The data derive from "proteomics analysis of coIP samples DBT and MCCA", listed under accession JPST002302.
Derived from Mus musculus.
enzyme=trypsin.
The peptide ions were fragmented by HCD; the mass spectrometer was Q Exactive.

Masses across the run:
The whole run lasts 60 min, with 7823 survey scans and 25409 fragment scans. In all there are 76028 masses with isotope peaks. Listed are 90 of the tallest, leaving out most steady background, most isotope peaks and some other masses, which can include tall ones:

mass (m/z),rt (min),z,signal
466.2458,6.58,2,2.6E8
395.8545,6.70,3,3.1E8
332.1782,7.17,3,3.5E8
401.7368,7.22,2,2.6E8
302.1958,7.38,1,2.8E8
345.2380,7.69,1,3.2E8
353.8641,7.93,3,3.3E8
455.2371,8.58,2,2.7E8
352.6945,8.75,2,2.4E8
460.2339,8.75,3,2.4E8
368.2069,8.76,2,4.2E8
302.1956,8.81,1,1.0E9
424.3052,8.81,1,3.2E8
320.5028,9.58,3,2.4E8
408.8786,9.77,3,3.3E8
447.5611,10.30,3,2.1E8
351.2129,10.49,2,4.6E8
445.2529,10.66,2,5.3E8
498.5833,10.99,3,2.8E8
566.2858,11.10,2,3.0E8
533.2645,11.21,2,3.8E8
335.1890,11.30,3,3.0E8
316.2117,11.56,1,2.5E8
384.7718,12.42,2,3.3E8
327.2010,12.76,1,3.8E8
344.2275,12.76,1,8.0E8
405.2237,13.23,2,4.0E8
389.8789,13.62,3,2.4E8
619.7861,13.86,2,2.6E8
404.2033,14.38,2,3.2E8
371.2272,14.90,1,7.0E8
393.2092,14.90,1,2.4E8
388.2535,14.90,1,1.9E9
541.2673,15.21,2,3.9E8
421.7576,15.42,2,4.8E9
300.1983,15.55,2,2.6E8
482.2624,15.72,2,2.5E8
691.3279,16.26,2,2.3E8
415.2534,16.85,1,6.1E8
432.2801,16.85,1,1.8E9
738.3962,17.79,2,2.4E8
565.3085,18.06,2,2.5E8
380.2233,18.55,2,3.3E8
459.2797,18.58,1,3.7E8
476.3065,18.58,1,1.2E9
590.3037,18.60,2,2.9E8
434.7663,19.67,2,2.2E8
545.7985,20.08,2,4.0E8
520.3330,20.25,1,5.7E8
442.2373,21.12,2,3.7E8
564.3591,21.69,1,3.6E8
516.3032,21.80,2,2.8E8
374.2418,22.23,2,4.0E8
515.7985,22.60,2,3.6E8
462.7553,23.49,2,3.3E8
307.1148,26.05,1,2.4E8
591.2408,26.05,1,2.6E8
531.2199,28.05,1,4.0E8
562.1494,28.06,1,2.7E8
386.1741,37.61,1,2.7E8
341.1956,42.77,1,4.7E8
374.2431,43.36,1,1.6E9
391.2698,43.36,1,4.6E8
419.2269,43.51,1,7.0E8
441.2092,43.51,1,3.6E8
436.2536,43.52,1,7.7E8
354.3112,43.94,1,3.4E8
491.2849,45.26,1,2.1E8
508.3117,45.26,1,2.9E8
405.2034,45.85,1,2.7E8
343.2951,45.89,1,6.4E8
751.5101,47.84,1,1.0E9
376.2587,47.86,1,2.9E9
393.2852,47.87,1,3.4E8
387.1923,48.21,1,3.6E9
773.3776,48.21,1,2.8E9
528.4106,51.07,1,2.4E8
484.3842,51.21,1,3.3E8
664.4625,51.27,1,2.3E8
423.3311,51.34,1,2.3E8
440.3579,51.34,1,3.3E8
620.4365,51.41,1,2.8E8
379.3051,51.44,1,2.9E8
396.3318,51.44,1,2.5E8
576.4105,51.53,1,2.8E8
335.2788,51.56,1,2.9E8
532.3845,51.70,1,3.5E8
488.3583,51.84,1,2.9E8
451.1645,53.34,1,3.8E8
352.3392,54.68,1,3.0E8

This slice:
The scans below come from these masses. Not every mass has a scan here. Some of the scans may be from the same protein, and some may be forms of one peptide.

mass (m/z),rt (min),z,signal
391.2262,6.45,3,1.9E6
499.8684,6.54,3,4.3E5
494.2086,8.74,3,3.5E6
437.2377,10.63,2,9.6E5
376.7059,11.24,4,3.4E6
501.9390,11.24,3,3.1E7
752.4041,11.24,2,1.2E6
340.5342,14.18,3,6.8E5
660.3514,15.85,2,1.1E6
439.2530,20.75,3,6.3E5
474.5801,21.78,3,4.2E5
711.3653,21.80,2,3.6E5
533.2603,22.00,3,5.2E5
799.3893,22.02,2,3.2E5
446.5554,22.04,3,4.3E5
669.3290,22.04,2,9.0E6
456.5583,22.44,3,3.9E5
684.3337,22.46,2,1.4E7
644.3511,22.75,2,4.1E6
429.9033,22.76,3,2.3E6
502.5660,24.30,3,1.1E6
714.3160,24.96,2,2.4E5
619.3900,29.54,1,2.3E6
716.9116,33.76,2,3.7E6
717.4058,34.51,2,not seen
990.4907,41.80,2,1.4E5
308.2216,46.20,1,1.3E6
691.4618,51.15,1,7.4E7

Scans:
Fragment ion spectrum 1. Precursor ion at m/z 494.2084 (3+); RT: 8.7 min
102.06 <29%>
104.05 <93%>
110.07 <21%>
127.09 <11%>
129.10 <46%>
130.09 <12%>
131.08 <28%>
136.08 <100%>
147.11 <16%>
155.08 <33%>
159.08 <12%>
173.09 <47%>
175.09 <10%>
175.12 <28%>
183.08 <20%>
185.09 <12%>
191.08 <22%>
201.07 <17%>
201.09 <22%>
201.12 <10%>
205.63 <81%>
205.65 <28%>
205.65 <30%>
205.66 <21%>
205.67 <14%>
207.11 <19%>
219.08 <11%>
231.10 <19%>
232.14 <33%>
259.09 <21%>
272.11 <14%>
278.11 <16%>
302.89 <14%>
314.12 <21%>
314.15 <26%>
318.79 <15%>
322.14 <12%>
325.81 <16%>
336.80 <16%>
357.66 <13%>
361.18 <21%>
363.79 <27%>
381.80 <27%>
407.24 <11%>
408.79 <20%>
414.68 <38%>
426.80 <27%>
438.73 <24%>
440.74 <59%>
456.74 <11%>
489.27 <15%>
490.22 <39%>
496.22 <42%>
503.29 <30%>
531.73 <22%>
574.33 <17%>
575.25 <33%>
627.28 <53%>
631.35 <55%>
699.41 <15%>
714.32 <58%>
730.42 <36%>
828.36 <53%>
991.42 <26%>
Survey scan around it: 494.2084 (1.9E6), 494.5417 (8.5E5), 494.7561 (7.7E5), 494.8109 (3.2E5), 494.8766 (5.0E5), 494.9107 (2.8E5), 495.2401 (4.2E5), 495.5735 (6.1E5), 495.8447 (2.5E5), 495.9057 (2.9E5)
Peak identities:
175.12 → y1 +R
232.14 → y2 +G
361.18 → y3 +E
490.22 → y4 +E
627.28 → y5 +H
314.15 → y5++
714.32 → y6 +S
357.66 → y6++
828.36 → y7 +N
414.68 → y7++
991.42 → y8 +Y
496.22 → y8++
531.73 → y9++ +A
575.25 → y10++ +S
201.09 → b2 +EA
183.08 → b2-H2O
314.12 → b3-H2O
102.06 → a1
173.09 → a2
131.08 → SA-CO internal
159.08 → SA internal
191.08 → MS-CO internal
201.07 → MS-H2O internal
219.08 → MS internal
231.10 → EE-CO internal
259.09 → EE internal
278.11 → YN internal
322.14 → SAY internal
104.05 → imm(M)
110.07 → imm(H)
136.08 → imm(Y)
Possible identities:
#1 EAMSAYNSHEEGR [99%]
Protein: Glycogen debranching enzyme (Agl, F8VPN4)

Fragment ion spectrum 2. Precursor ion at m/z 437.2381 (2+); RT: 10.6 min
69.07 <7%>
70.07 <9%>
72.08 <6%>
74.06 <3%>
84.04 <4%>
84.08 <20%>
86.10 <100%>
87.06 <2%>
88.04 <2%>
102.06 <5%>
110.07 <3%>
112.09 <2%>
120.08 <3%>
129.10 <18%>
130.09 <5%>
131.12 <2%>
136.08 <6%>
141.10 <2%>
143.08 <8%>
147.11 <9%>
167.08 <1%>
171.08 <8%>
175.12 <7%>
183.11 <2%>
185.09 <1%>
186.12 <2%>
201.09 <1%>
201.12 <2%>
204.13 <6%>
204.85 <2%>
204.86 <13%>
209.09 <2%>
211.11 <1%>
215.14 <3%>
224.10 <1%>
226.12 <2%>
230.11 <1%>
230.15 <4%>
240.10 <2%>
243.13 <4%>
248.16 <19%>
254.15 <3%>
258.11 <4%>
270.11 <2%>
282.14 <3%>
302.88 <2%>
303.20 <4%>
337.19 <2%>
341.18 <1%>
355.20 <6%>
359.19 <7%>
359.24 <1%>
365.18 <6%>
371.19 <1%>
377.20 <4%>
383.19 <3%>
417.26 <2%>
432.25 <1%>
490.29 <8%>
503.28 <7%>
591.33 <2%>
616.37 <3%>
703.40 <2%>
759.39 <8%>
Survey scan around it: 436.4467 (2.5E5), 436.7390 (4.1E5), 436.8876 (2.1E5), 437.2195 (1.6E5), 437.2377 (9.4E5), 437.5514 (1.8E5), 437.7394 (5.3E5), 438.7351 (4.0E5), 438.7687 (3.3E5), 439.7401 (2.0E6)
Peak identities:
147.11 → y1 +K
204.13 → y2 +G
303.20 → y3 +V
432.25 → y4 +E
503.28 → y5 +A
616.37 → y6 +I
703.40 → y7 +S
171.08 → b2 +[Delta:H(2)C(2)]-SG
258.11 → b3 +S
371.19 → b4 +I
129.10 → y1-H2O
130.09 → y1-NH3
186.12 → y2-H2O
240.10 → b3-H2O
143.08 → a2
230.11 → a3
183.11 → SI-H2O internal
201.09 → AE internal
201.12 → SI internal
72.08 → imm(V)
84.04 → imm(E-H2O)
84.08 → imm(K-NH3)
86.10 → imm(L/I)
102.06 → imm(E)
Possible identities:
#1 [Delta:H(2)C(2)]-SGSIAEVGK [80%]
#2 another sequence or form [20%]
Protein: Glycogen debranching enzyme (Agl, F8VPN4), if the peptide is right

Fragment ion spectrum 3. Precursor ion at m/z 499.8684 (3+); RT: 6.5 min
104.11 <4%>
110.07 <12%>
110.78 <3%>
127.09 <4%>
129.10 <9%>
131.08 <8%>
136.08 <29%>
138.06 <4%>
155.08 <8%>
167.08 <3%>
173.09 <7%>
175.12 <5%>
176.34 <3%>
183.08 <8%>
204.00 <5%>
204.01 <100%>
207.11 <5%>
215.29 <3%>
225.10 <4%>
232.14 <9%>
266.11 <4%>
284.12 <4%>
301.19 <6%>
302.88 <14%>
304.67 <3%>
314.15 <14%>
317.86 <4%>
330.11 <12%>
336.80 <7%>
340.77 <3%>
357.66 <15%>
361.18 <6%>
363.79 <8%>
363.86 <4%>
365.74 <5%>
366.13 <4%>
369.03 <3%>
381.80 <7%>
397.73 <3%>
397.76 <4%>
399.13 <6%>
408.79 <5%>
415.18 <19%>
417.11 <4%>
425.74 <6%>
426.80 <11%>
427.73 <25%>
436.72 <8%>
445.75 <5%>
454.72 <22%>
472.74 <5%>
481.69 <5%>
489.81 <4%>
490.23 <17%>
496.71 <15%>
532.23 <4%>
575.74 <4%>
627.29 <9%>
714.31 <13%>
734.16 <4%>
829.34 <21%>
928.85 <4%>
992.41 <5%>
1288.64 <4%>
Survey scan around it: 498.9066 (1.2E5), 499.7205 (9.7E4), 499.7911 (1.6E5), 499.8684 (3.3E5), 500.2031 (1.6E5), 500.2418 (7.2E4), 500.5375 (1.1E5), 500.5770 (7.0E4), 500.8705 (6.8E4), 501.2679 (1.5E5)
Compared with scan 1, this peptide measures about 16.98 Da heavier. Recurring here: scan 1's y1, y2, y3, y4, y5, y5++, y6 and y6++.
Peak identities:
175.12 → y1 +R
232.14 → y2 +G
361.18 → y3 +E
490.23 → y4 +E
627.29 → y5 +H
314.15 → y5++
714.31 → y6 +S
357.66 → y6++
829.34 → y7 +N[Deamidated]
415.18 → y7++
992.41 → y8 +Y
496.71 → y8++
532.23 → y9++ +A
575.74 → y10++ +S
183.08 → b2-H2O
284.12 → b3-CH4SO
330.11 → b3-H2O
173.09 → a2
366.13 → YN[Deamidated]S internal
110.07 → imm(H)
136.08 → imm(Y)
Possible identities:
#1 EAM[Oxidation]SAYN[Deamidated]SHEEGR [99%]
Protein: Glycogen debranching enzyme (Agl, F8VPN4)

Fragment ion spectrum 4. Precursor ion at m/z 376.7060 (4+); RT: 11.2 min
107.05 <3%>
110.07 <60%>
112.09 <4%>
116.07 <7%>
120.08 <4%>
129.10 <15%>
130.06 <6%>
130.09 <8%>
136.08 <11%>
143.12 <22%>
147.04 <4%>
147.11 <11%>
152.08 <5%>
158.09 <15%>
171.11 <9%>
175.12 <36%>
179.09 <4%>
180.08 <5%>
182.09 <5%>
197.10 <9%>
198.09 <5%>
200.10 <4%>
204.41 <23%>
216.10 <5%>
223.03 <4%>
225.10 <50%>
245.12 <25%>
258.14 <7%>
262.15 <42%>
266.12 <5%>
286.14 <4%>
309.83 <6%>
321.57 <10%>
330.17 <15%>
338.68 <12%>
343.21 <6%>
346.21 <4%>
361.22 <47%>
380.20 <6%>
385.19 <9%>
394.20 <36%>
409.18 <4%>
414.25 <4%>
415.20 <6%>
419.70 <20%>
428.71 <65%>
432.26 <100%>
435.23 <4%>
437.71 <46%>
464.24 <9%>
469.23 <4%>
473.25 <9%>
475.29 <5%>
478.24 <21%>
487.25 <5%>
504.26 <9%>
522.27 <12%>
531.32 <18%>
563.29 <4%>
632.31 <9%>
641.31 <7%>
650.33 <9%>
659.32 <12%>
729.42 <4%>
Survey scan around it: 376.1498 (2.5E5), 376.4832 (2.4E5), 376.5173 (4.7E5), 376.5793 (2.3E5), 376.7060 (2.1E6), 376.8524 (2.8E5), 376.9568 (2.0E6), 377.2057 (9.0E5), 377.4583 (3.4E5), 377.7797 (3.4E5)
Peak identities:
175.12 → y1 +R
262.15 → y2 +S
361.22 → y3 +V
432.26 → y4 +A
531.32 → y5 +V
225.10 → b2 +HS
409.18 → b4 +PS
522.27 → b5 +I
659.32 → b6 +H
330.17 → b6++
394.20 → b7++ +Q
437.71 → b8++ +S
487.25 → b9++ +V
158.09 → y1-NH3
245.12 → y2-NH3
343.21 → y3-H2O
414.25 → y4-H2O
504.26 → b5-H2O
641.31 → b6-H2O
385.19 → b7-H2O++
428.71 → b8-H2O++
478.24 → b9-H2O++
563.29 → b11-H2O++
197.10 → a2
143.12 → VA-CO internal
171.11 → VA internal
198.09 → QS-H2O internal
216.10 → QS internal
258.14 → AVS internal
266.12 → HQ internal
435.23 → PSIH internal
650.33 → PSIHQS internal
110.07 → imm(H)
112.09 → imm(R-NH3)
Possible identities:
#1 HSPSIHQSVVAVSR [99%]
Protein: Glycogen debranching enzyme (Agl, F8VPN4)

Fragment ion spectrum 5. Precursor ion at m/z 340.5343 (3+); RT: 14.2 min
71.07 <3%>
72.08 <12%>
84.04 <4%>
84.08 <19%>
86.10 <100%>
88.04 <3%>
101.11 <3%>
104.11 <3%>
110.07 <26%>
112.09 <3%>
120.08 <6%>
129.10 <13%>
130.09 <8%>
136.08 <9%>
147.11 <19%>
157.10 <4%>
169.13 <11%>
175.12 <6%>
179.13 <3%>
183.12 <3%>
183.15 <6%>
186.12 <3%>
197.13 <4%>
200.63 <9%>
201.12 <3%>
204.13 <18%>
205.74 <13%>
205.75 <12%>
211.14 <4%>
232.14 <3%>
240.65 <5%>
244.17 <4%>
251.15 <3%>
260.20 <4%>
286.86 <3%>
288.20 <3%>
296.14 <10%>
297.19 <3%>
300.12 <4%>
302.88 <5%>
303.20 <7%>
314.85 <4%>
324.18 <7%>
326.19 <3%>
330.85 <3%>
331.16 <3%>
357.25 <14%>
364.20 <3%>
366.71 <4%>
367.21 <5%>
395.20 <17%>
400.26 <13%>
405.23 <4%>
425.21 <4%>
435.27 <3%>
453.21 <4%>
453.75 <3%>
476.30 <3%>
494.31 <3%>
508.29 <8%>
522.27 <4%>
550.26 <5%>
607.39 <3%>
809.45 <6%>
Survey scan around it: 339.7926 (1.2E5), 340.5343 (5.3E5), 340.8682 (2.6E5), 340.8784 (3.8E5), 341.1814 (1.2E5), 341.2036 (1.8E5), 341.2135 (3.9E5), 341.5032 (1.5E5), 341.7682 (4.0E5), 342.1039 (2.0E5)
Peak identities:
147.11 → y1 +K
260.20 → y2 +I
357.25 → y3 +P
179.13 → y3++
494.31 → y4 +H
607.39 → y5 +L
809.45 → y7 +SD
405.23 → y7++
453.75 → y8++ +P
211.14 → b2 +LP
129.10 → y1-H2O
130.09 → y1-NH3
476.30 → y4-H2O
183.15 → a2
300.12 → PSD internal
453.21 → SDLH internal
550.26 → PSDLH internal
84.08 → imm(K-NH3)
86.10 → imm(L/I)
88.04 → imm(D)
101.11 → imm(K)
110.07 → imm(H)
Possible identities:
#1 LPSDLHPIK [99%]
Protein: DNA-directed RNA polymerase II subunit RPB1 (Polr2a, P08775)

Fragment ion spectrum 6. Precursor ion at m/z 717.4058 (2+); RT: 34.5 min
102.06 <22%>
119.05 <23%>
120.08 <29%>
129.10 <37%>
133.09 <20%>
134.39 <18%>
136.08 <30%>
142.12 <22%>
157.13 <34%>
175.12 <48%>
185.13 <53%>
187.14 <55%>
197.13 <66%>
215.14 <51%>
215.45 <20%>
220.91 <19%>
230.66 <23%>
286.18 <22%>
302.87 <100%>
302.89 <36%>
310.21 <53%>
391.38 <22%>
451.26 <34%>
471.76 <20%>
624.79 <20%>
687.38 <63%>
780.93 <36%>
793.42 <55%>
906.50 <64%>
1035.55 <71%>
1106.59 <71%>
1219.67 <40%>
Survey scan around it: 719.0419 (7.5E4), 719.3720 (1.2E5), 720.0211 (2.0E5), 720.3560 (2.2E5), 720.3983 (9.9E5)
Peak identities:
175.12 → y1 +R
451.26 → y3 +LY
793.42 → y6 +NQ[Deamidated]V
906.50 → y7 +L
1035.55 → y8 +E
1106.59 → y9 +A
1219.67 → y10 +L
215.14 → b2 +LT
197.13 → b2-H2O
310.21 → b3-H2O
187.14 → a2
157.13 → LA-CO internal
185.13 → LA internal
286.18 → TLA internal
102.06 → imm(E)
136.08 → imm(Y)
Possible identities:
#1 LTLAELNQ[Deamidated]VLYR [55%]
#2 LTLAELN[Deamidated]QVLYR [45%]
Too few site-determining ions to place the modification firmly.
Protein: Glycogen debranching enzyme (Agl, F8VPN4)

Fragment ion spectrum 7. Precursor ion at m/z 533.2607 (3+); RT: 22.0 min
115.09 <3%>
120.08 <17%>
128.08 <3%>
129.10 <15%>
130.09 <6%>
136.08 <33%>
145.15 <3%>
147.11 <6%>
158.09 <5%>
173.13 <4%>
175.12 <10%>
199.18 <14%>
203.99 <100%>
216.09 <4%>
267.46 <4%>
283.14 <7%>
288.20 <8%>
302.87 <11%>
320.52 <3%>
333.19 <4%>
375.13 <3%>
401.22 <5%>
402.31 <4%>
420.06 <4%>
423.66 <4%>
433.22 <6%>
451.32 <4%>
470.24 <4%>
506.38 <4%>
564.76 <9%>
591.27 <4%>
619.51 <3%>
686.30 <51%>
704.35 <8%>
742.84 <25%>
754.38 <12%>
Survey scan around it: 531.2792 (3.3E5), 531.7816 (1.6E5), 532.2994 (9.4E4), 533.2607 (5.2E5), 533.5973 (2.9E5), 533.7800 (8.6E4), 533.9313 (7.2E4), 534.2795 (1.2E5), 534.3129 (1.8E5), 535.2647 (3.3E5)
Peak identities:
175.12 → y1 +R
333.19 → y3 +TG
591.27 → y5 +EE
704.35 → y6 +L
564.76 → y10++
686.30 → y13++ +GAD
742.84 → y14++ +L
158.09 → y1-NH3
199.18 → a2
Possible identities:
#1 ILGADTSVDLEETGR, carrying a sodium ion in place of a proton (+21.982 Da) at an undetermined site [90%]
Protein: ATP synthase F(1) complex subunit alpha, mitochondrial (Atp5f1a, Q03265)

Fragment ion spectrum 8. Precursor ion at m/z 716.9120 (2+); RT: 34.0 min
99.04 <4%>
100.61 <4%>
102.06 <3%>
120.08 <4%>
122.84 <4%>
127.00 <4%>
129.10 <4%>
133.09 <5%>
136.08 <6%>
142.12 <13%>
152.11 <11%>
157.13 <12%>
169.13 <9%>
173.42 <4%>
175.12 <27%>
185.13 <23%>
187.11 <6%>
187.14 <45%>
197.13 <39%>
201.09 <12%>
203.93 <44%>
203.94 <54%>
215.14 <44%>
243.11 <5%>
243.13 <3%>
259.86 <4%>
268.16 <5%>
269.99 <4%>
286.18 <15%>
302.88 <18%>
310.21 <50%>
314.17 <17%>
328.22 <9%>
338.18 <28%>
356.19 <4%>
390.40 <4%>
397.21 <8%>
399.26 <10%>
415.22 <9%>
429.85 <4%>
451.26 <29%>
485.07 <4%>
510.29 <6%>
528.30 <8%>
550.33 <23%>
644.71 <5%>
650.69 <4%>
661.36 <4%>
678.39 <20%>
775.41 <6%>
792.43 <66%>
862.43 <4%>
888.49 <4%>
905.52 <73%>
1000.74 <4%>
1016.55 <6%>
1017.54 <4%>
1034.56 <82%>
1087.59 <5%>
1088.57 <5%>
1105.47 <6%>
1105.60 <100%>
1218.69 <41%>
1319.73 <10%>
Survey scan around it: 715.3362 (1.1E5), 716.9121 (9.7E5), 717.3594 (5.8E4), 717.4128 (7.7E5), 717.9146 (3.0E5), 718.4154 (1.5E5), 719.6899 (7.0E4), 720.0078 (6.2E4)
Peak identities:
175.12 → y1 +R
338.18 → y2 +Y
451.26 → y3 +L
550.33 → y4 +V
678.39 → y5 +Q
792.43 → y6 +N
905.52 → y7 +L
1034.56 → y8 +E
1105.60 → y9 +A
1218.69 → y10 +L
1319.73 → y11 +T
215.14 → b2 +LT
328.22 → b3 +L
399.26 → b4 +A
528.30 → b5 +E
661.36 → y5-NH3
775.41 → y6-NH3
888.49 → y7-NH3
1016.55 → y8-H2O
1017.54 → y8-NH3
1087.59 → y9-H2O
1088.57 → y9-NH3
197.13 → b2-H2O
310.21 → b3-H2O
510.29 → b5-H2O
187.14 → a2
157.13 → LA-CO internal
185.13 → LA internal
201.09 → AE internal
243.11 → NQ internal
243.13 → EL internal
268.16 → TLA-H2O internal
286.18 → TLA internal
314.17 → LAE internal
356.19 → LNQ internal
415.22 → TLAE internal
102.06 → imm(E)
136.08 → imm(Y)
Possible identities:
#1 LTLAELNQVLYR [99%]
Protein: Glycogen debranching enzyme (Agl, F8VPN4)

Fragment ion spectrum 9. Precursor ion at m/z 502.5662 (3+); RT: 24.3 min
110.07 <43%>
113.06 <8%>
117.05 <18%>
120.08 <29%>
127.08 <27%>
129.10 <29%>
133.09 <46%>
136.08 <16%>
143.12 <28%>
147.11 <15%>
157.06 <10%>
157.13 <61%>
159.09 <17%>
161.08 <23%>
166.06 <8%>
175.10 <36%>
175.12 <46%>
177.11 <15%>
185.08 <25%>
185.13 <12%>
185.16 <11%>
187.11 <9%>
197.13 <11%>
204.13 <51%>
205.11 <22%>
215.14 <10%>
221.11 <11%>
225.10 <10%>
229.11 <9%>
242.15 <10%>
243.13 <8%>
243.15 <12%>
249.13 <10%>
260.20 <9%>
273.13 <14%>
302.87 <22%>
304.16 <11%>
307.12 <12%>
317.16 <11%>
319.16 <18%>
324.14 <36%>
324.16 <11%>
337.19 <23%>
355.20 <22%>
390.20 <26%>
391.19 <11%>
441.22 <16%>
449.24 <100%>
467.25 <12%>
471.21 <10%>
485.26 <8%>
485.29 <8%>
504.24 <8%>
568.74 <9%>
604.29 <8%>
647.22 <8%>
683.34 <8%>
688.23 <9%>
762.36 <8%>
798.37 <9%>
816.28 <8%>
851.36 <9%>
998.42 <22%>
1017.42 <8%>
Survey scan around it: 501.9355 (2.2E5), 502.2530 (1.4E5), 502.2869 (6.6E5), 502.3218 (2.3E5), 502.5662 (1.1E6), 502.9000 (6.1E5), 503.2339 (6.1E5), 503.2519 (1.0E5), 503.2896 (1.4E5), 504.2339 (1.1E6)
Peak identities:
147.11 → y1 +K
204.13 → y2 +G
319.16 → y3 +D
390.20 → y4 +A
604.29 → y6 +DV
851.36 → y8 +SC[Carbamidomethyl]
998.42 → y9 +F
185.13 → b2 +AL
1017.42 → b8
129.10 → y1-H2O
187.11 → y2-NH3
157.13 → a2
471.21 → WHF internal
110.07 → imm(H)
120.08 → imm(F)
159.09 → imm(W)
Possible identities:
#1 ALWHFSC[Carbamidomethyl]DVADGK [99%]
Protein: Glycogen debranching enzyme (Agl, F8VPN4)

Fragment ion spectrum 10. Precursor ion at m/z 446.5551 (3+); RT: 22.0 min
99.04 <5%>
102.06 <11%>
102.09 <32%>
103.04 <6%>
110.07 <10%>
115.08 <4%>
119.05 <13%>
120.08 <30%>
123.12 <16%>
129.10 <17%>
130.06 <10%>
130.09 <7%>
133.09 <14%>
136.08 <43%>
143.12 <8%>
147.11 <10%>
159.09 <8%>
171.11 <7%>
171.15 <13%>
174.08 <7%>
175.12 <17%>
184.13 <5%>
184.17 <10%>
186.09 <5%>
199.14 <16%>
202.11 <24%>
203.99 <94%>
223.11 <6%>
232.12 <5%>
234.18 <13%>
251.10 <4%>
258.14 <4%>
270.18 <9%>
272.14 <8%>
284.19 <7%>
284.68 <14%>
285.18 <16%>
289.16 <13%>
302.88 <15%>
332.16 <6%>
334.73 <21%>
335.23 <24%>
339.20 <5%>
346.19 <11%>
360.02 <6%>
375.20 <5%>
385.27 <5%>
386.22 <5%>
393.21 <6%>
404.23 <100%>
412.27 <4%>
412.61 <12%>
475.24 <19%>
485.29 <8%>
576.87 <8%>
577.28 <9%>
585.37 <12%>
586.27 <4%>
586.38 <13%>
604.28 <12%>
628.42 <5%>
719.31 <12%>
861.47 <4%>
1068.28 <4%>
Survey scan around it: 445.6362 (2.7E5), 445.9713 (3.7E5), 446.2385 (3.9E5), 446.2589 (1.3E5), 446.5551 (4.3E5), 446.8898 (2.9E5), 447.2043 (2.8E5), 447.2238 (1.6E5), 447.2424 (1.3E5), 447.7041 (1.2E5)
Peak identities:
175.12 → y1 +R
289.16 → y2 +N
475.24 → y3 +W
604.28 → y4 +E
719.31 → y5 +D
199.14 → b2 +VV
270.18 → b3 +A
272.14 → y2-NH3
586.27 → y4-H2O
171.15 → a2
102.06 → imm(E)
136.08 → imm(Y)
159.09 → imm(W)
Possible identities:
#1 VVAVSYDEWNR [99%]
Protein: Glycogen debranching enzyme (Agl, F8VPN4)

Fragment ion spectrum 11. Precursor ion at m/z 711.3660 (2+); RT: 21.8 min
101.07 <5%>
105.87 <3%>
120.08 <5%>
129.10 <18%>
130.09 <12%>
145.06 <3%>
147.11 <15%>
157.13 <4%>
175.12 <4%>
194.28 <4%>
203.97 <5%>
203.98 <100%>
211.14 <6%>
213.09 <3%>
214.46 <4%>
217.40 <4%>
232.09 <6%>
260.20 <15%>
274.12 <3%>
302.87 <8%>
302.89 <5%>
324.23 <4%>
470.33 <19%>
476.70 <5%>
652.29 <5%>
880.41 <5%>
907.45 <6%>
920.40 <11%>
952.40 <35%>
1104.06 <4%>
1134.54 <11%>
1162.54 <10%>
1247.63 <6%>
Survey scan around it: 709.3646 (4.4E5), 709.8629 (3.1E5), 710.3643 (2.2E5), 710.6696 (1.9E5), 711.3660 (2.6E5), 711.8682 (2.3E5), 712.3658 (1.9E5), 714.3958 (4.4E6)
Peak identities:
147.11 → y1 +K
260.20 → y2 +L
470.33 → y4 +PI
907.45 → y8
145.06 → b2 +SG
232.09 → b3 +S
652.29 → b7
952.40 → b10 +NAD
1162.54 → b12 +PI
129.10 → y1-H2O
130.09 → y1-NH3
1134.54 → a12
324.23 → PIL internal
Possible identities:
#1 SGSLAVDNADPILK with a sodium ion in place of a proton (+21.982 Da) (unlocalised) [90%]
Protein: Glycogen debranching enzyme (Agl, F8VPN4)

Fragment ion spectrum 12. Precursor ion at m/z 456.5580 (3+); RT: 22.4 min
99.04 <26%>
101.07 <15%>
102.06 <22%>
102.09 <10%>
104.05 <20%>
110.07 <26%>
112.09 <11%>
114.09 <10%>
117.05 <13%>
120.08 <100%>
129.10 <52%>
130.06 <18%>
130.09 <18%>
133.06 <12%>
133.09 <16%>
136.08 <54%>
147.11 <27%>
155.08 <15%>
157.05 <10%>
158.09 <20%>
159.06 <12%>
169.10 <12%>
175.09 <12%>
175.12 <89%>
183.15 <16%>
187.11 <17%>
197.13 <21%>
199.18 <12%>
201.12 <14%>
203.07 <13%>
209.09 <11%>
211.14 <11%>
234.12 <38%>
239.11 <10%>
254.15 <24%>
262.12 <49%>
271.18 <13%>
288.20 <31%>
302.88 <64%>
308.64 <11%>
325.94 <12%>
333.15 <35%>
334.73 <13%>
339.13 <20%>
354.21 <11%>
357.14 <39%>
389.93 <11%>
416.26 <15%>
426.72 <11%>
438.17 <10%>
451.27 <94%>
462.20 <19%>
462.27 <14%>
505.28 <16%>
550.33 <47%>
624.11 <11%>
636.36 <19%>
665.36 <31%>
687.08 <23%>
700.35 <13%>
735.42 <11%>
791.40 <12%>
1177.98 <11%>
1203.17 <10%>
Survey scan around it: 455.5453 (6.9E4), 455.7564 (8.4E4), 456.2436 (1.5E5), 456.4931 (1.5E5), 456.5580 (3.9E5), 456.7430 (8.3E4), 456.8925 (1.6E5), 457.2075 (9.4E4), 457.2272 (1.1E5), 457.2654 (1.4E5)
Peak identities:
175.12 → y1 +R
288.20 → y2 +L
451.27 → y3 +Y
550.33 → y4 +V
665.36 → y5 +D
262.12 → b2 +NF
333.15 → b3 +A
462.20 → b4 +E
158.09 → y1-NH3
271.18 → y2-NH3
791.40 → y7-H2O
234.12 → a2
155.08 → PG internal
203.07 → SD internal
357.14 → PGSD internal
102.06 → imm(E)
112.09 → imm(R-NH3)
120.08 → imm(F)
136.08 → imm(Y)
Possible identities:
#1 NFAEPGSDVYLR [99%]
Protein: Glycogen debranching enzyme (Agl, F8VPN4)

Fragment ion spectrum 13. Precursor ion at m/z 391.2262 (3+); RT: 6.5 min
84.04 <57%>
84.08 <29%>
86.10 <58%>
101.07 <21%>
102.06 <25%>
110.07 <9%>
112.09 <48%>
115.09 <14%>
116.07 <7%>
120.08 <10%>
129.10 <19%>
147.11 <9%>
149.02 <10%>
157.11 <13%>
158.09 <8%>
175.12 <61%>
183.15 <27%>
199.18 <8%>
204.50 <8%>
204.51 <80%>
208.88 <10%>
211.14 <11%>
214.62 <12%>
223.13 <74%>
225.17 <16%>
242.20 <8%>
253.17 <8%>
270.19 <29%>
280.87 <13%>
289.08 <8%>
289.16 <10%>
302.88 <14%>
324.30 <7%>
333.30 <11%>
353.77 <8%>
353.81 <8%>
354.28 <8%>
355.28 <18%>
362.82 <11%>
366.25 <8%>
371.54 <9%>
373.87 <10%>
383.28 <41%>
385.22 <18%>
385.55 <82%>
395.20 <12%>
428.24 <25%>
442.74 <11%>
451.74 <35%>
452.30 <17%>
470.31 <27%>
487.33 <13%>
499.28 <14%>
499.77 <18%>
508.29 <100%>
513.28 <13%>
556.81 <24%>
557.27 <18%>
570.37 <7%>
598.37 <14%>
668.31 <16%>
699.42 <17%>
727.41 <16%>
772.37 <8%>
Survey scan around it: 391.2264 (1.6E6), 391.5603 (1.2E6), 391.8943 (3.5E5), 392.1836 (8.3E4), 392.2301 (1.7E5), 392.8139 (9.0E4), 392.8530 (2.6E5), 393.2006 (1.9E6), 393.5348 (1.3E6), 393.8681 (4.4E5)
Peak identities:
175.12 → y1 +R
223.13 → y3++ +NR
395.20 → y6++ +SQE
451.74 → y7++ +L
508.29 → y8++ +L
270.19 → b2 +RL
383.28 → b3 +L
470.31 → b4 +S
598.37 → b5 +Q
727.41 → b6 +E
499.28 → b8++ +NR
157.11 → y1-H2O
158.09 → y1-NH3
428.24 → y3-NH3
214.62 → y3-NH3++
557.27 → y4-NH3
772.37 → y6-NH3
442.74 → y7-H2O++
499.77 → y8-NH3++
253.17 → b2-NH3
366.25 → b3-NH3
452.30 → b4-H2O
242.20 → a2
355.28 → a3
570.37 → a5
699.42 → a6
385.22 → precursor-H2O+++
385.55 → precursor-NH3+++
84.04 → imm(E-H2O)
86.10 → imm(L/I)
101.07 → imm(Q)
102.06 → imm(E)
112.09 → imm(R-NH3)
Possible identities:
#1 RLLSQENRR [99%]
Protein: Glycogen debranching enzyme (Agl, F8VPN4)

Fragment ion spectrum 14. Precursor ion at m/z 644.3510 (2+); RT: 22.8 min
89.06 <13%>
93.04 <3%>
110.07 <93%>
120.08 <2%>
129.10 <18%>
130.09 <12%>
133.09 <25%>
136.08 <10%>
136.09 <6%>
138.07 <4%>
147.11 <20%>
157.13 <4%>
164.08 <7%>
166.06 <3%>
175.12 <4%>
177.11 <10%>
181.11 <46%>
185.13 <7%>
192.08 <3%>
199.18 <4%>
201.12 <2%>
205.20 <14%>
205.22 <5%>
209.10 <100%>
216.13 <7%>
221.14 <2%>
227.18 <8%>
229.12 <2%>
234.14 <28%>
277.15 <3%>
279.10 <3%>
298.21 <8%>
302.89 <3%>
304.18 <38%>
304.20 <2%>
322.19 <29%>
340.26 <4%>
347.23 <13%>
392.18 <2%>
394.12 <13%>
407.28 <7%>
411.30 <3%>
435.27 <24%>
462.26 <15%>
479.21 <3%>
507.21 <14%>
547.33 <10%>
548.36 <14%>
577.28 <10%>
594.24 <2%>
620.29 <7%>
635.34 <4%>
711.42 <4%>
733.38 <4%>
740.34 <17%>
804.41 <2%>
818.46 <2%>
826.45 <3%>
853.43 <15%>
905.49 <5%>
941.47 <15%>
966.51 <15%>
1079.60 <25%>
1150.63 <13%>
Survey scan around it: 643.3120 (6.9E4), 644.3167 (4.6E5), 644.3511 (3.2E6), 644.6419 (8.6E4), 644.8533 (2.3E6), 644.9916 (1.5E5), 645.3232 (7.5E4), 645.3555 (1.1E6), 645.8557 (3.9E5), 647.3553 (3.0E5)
Peak identities:
147.11 → y1 +K
234.14 → y2 +S
347.23 → y3 +L
462.26 → y4 +D
577.28 → y5 +D
740.34 → y6 +Y
853.43 → y7 +I
966.51 → y8 +I
1079.60 → y9 +L
1150.63 → y10 +A
209.10 → b2 +HA
322.19 → b3 +L
435.27 → b4 +I
548.36 → b5 +I
711.42 → b6 +Y
826.45 → b7 +D
941.47 → b8 +D
129.10 → y1-H2O
130.09 → y1-NH3
216.13 → y2-H2O
304.18 → b3-H2O
181.11 → a2
407.28 → a4
635.34 → precursor-H2O++
157.13 → AL-CO internal
185.13 → AL internal
199.18 → LI-CO internal
201.12 → LS internal
227.18 → LI internal
229.12 → DL internal
277.15 → IY internal
279.10 → YD internal
298.21 → ALI internal
340.26 → LII internal
392.18 → IYD internal
394.12 → YDD internal
411.30 → ALII internal
507.21 → IYDD internal
110.07 → imm(H)
136.08 → imm(Y)
Possible identities:
#1 HALIIYDDLSK [99%]
Protein: ATP synthase F(1) complex subunit alpha, mitochondrial (Atp5f1a, Q03265)

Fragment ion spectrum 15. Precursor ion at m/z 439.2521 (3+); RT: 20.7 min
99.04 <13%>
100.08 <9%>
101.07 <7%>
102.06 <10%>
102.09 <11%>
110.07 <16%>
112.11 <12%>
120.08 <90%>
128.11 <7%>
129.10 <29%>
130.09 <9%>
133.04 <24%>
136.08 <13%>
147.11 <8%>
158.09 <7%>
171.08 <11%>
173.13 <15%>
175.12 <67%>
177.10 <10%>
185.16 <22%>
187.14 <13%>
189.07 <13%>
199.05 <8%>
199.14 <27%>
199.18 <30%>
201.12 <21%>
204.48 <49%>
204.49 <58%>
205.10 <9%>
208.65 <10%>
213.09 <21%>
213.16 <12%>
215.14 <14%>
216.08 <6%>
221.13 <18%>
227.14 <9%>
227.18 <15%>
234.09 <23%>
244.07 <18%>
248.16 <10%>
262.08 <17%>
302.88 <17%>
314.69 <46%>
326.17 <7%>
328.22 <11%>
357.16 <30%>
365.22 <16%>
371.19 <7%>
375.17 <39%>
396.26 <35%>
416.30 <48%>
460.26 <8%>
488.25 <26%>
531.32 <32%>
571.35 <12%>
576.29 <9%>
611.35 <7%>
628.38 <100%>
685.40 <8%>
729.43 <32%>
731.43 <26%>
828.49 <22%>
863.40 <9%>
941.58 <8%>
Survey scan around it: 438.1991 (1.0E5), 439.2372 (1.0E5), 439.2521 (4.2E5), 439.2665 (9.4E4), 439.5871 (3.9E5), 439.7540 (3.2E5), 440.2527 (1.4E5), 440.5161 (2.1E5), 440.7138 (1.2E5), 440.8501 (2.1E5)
Peak identities:
175.12 → y1 +R
416.30 → y3 +LK
208.65 → y3++
531.32 → y4 +D
628.38 → y5 +P
314.69 → y5++
729.43 → y6 +T
365.22 → y6++
828.49 → y7 +V
941.58 → y8 +L
262.08 → b2 +C[Carbamidomethyl]T
375.17 → b3 +L
488.25 → b4 +L
158.09 → y1-NH3
611.35 → y5-NH3
244.07 → b2-H2O
357.16 → b3-H2O
133.04 → a1
234.09 → a2
460.26 → a4
173.13 → VT-CO internal
185.16 → LV-CO internal
187.14 → TL-CO internal
199.18 → LL-CO internal
201.12 → VT internal
213.09 → PD internal
213.16 → LV internal
215.14 → TL internal
227.18 → LL internal
326.17 → PDL internal
328.22 → TLL internal
Possible identities:
#1 C[Carbamidomethyl]TLLVTPDLKR [99%]
Protein: Myomesin 2 (Myom2, Q14BI5)

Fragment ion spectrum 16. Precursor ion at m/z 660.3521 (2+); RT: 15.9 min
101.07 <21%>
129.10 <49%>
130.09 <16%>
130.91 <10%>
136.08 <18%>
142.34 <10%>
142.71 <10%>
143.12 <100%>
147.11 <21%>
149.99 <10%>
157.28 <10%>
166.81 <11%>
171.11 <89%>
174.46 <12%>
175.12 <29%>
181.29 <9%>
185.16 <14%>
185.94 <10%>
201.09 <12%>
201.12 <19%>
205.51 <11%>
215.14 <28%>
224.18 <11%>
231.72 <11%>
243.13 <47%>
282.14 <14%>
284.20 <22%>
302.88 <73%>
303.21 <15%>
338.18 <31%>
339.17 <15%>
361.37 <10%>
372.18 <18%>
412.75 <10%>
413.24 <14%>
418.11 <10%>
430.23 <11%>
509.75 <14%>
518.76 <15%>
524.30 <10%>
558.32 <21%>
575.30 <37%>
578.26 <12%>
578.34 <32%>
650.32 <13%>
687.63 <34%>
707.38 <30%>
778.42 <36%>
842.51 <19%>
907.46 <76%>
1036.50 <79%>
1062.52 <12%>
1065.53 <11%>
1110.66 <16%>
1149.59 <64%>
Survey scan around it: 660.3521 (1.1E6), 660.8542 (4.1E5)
Peak identities:
147.11 → y1 +K
303.21 → y2 +R
578.34 → y4 +FQ
707.38 → y5 +E
778.42 → y6 +A
907.46 → y7 +E
1036.50 → y8 +E
518.76 → y8++
1149.59 → y9 +L
575.30 → y9++
171.11 → b2 +AV
284.20 → b3 +L
413.24 → b4 +E
129.10 → y1-H2O
130.09 → y1-NH3
509.75 → y8-H2O++
143.12 → a2
201.09 → EA internal
215.14 → LE-CO internal
243.13 → LE internal
372.18 → LEE internal
101.07 → imm(Q)
Possible identities:
#1 AVLEEAEFQRK [99%]
Protein: Myomesin 2 (Myom2, Q14BI5)

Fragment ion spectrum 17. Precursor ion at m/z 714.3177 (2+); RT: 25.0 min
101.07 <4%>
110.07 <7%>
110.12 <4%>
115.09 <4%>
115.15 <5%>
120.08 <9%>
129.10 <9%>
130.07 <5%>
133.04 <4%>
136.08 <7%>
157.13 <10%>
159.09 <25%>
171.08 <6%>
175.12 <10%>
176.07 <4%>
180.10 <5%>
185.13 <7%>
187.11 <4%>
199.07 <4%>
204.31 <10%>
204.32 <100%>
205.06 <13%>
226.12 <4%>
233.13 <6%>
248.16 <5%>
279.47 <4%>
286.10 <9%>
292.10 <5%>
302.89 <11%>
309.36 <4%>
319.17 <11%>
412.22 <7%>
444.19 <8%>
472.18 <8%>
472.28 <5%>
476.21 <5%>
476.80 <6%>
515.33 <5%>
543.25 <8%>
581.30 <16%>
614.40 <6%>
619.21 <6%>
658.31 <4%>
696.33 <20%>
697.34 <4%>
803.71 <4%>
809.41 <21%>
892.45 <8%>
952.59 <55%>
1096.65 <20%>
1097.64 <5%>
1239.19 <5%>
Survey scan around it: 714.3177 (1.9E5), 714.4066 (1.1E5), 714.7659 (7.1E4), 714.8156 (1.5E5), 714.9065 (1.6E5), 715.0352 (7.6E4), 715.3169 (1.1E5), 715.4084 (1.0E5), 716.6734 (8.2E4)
Peak identities:
175.12 → y1 +R
319.17 → y3 +SG
581.30 → y5 +YV
696.33 → y6 +D
809.41 → y7 +I
171.08 → b2 +[Delta:H(2)C(2)]-SG
286.10 → b3 +D
472.18 → b4 +W
619.21 → b5 +M[Oxidation]
892.45 → y8-CH4SO
444.19 → a4
136.08 → imm(Y)
159.09 → imm(W)
Possible identities:
#1 [Delta:H(2)C(2)]-SGDWM[Oxidation]IDYVSGR [85%]
#2 another sequence or form [15%]
Protein: Glycogen debranching enzyme (Agl, F8VPN4)

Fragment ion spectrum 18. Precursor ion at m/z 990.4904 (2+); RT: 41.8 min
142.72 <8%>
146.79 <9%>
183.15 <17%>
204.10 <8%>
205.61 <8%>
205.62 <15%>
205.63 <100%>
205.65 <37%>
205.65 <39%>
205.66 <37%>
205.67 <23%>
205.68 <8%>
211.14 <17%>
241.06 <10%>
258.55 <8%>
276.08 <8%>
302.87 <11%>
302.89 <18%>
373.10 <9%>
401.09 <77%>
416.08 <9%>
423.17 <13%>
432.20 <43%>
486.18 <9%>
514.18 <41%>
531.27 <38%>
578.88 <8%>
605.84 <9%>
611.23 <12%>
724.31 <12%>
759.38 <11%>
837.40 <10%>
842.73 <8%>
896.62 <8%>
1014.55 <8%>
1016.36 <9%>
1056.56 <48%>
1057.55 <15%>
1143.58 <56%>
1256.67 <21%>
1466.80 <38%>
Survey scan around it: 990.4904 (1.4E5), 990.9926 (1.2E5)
Peak identities:
432.20 → y3 +PC[Carbamidomethyl]R
531.27 → y4 +V
759.38 → y6 +LD
1056.56 → y9 +PSL
1143.58 → y10 +S
1256.67 → y11 +L
1466.80 → y13 +PL
241.06 → b2 +C[Pyro-carbamidomethyl]P
401.09 → b3 +C[Carbamidomethyl]
514.18 → b4 +L
611.23 → b5 +P
724.31 → b6 +L
837.40 → b7 +L
373.10 → a3
486.18 → a4
183.15 → LP-CO internal
211.14 → LP internal
Possible identities:
#1 C[Pyro-carbamidomethyl]PC[Carbamidomethyl]LPLLSPSLLDVPC[Carbamidomethyl]R [75%]
#2 another sequence or form [25%]
Protein: Glycogen debranching enzyme (Agl, F8VPN4), if the peptide is right

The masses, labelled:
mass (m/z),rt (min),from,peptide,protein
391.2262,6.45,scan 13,RLLSQENRR,Agl
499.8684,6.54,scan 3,EAM[Oxidation]SAYN[Deamidated]SHEEGR,Agl
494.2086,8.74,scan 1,EAMSAYNSHEEGR,Agl
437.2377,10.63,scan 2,[Delta:H(2)C(2)]-SGSIAEVGK (uncertain),"Agl, if the peptide is right"
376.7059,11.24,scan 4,HSPSIHQSVVAVSR,Agl
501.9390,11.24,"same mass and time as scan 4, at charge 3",HSPSIHQSVVAVSR,Agl
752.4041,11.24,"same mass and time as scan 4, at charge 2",HSPSIHQSVVAVSR,Agl
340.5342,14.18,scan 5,LPSDLHPIK,Polr2a
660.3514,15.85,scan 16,AVLEEAEFQRK,Myom2
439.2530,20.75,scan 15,C[Carbamidomethyl]TLLVTPDLKR,Myom2
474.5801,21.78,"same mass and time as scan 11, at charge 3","SGSLAVDNADPILK, carrying a sodium ion in place of a proton (+21.982 Da) at an undetermined site",Agl
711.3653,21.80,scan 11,"SGSLAVDNADPILK, carrying a sodium ion in place of a proton (+21.982 Da) at an undetermined site",Agl
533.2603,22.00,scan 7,"ILGADTSVDLEETGR and a sodium ion in place of a proton (+21.982 Da), position not fixed by the fragments",Atp5f1a
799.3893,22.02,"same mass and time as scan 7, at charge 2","ILGADTSVDLEETGR and a sodium ion in place of a proton (+21.982 Da), position not fixed by the fragments",Atp5f1a
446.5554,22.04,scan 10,VVAVSYDEWNR,Agl
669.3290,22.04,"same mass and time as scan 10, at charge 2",VVAVSYDEWNR,Agl
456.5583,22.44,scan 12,NFAEPGSDVYLR,Agl
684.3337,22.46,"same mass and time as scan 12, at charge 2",NFAEPGSDVYLR,Agl
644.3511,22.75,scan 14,HALIIYDDLSK,Atp5f1a
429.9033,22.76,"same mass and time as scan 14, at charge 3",HALIIYDDLSK,Atp5f1a
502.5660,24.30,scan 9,ALWHFSC[Carbamidomethyl]DVADGK,Agl
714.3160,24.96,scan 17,[Delta:H(2)C(2)]-SGDWM[Oxidation]IDYVSGR,Agl
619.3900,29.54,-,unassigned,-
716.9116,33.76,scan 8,LTLAELNQVLYR,Agl
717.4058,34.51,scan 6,LTLAELNQ[Deamidated]VLYR (site uncertain),Agl
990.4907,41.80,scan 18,C[Pyro-carbamidomethyl]PC[Carbamidomethyl]LPLLSPSLLDVPC[Carbamidomethyl]R (uncertain),"Agl, if the peptide is right"
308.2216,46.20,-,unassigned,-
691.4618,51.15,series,"probably a PEG-type polymer or detergent, in a series 44.026 Da apart in neutral mass",-

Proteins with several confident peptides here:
- Scans 1, 3, 4, 6, 8, 9, 10, 11, 12, 13 and 17: 9 peptides of Glycogen debranching enzyme (Agl, F8VPN4). These scans cover residues 253-265, 315-323, 470-481, 579-591, 735-748, 876-889, 899-910, 962-973 and 1319-1329 of its 1532 residues. Scans 2 and 18 may belong here too.
- Scans 7 and 14: 2 peptides of ATP synthase F(1) complex subunit alpha, mitochondrial (Atp5f1a, Q03265). These scans cover residues 59-73 and 306-316 of its 553 residues.
- Scans 15 and 16: 2 peptides of Myomesin 2 (Myom2, Q14BI5). These scans cover residues 299-309 and 1112-1122 of its 1463 residues.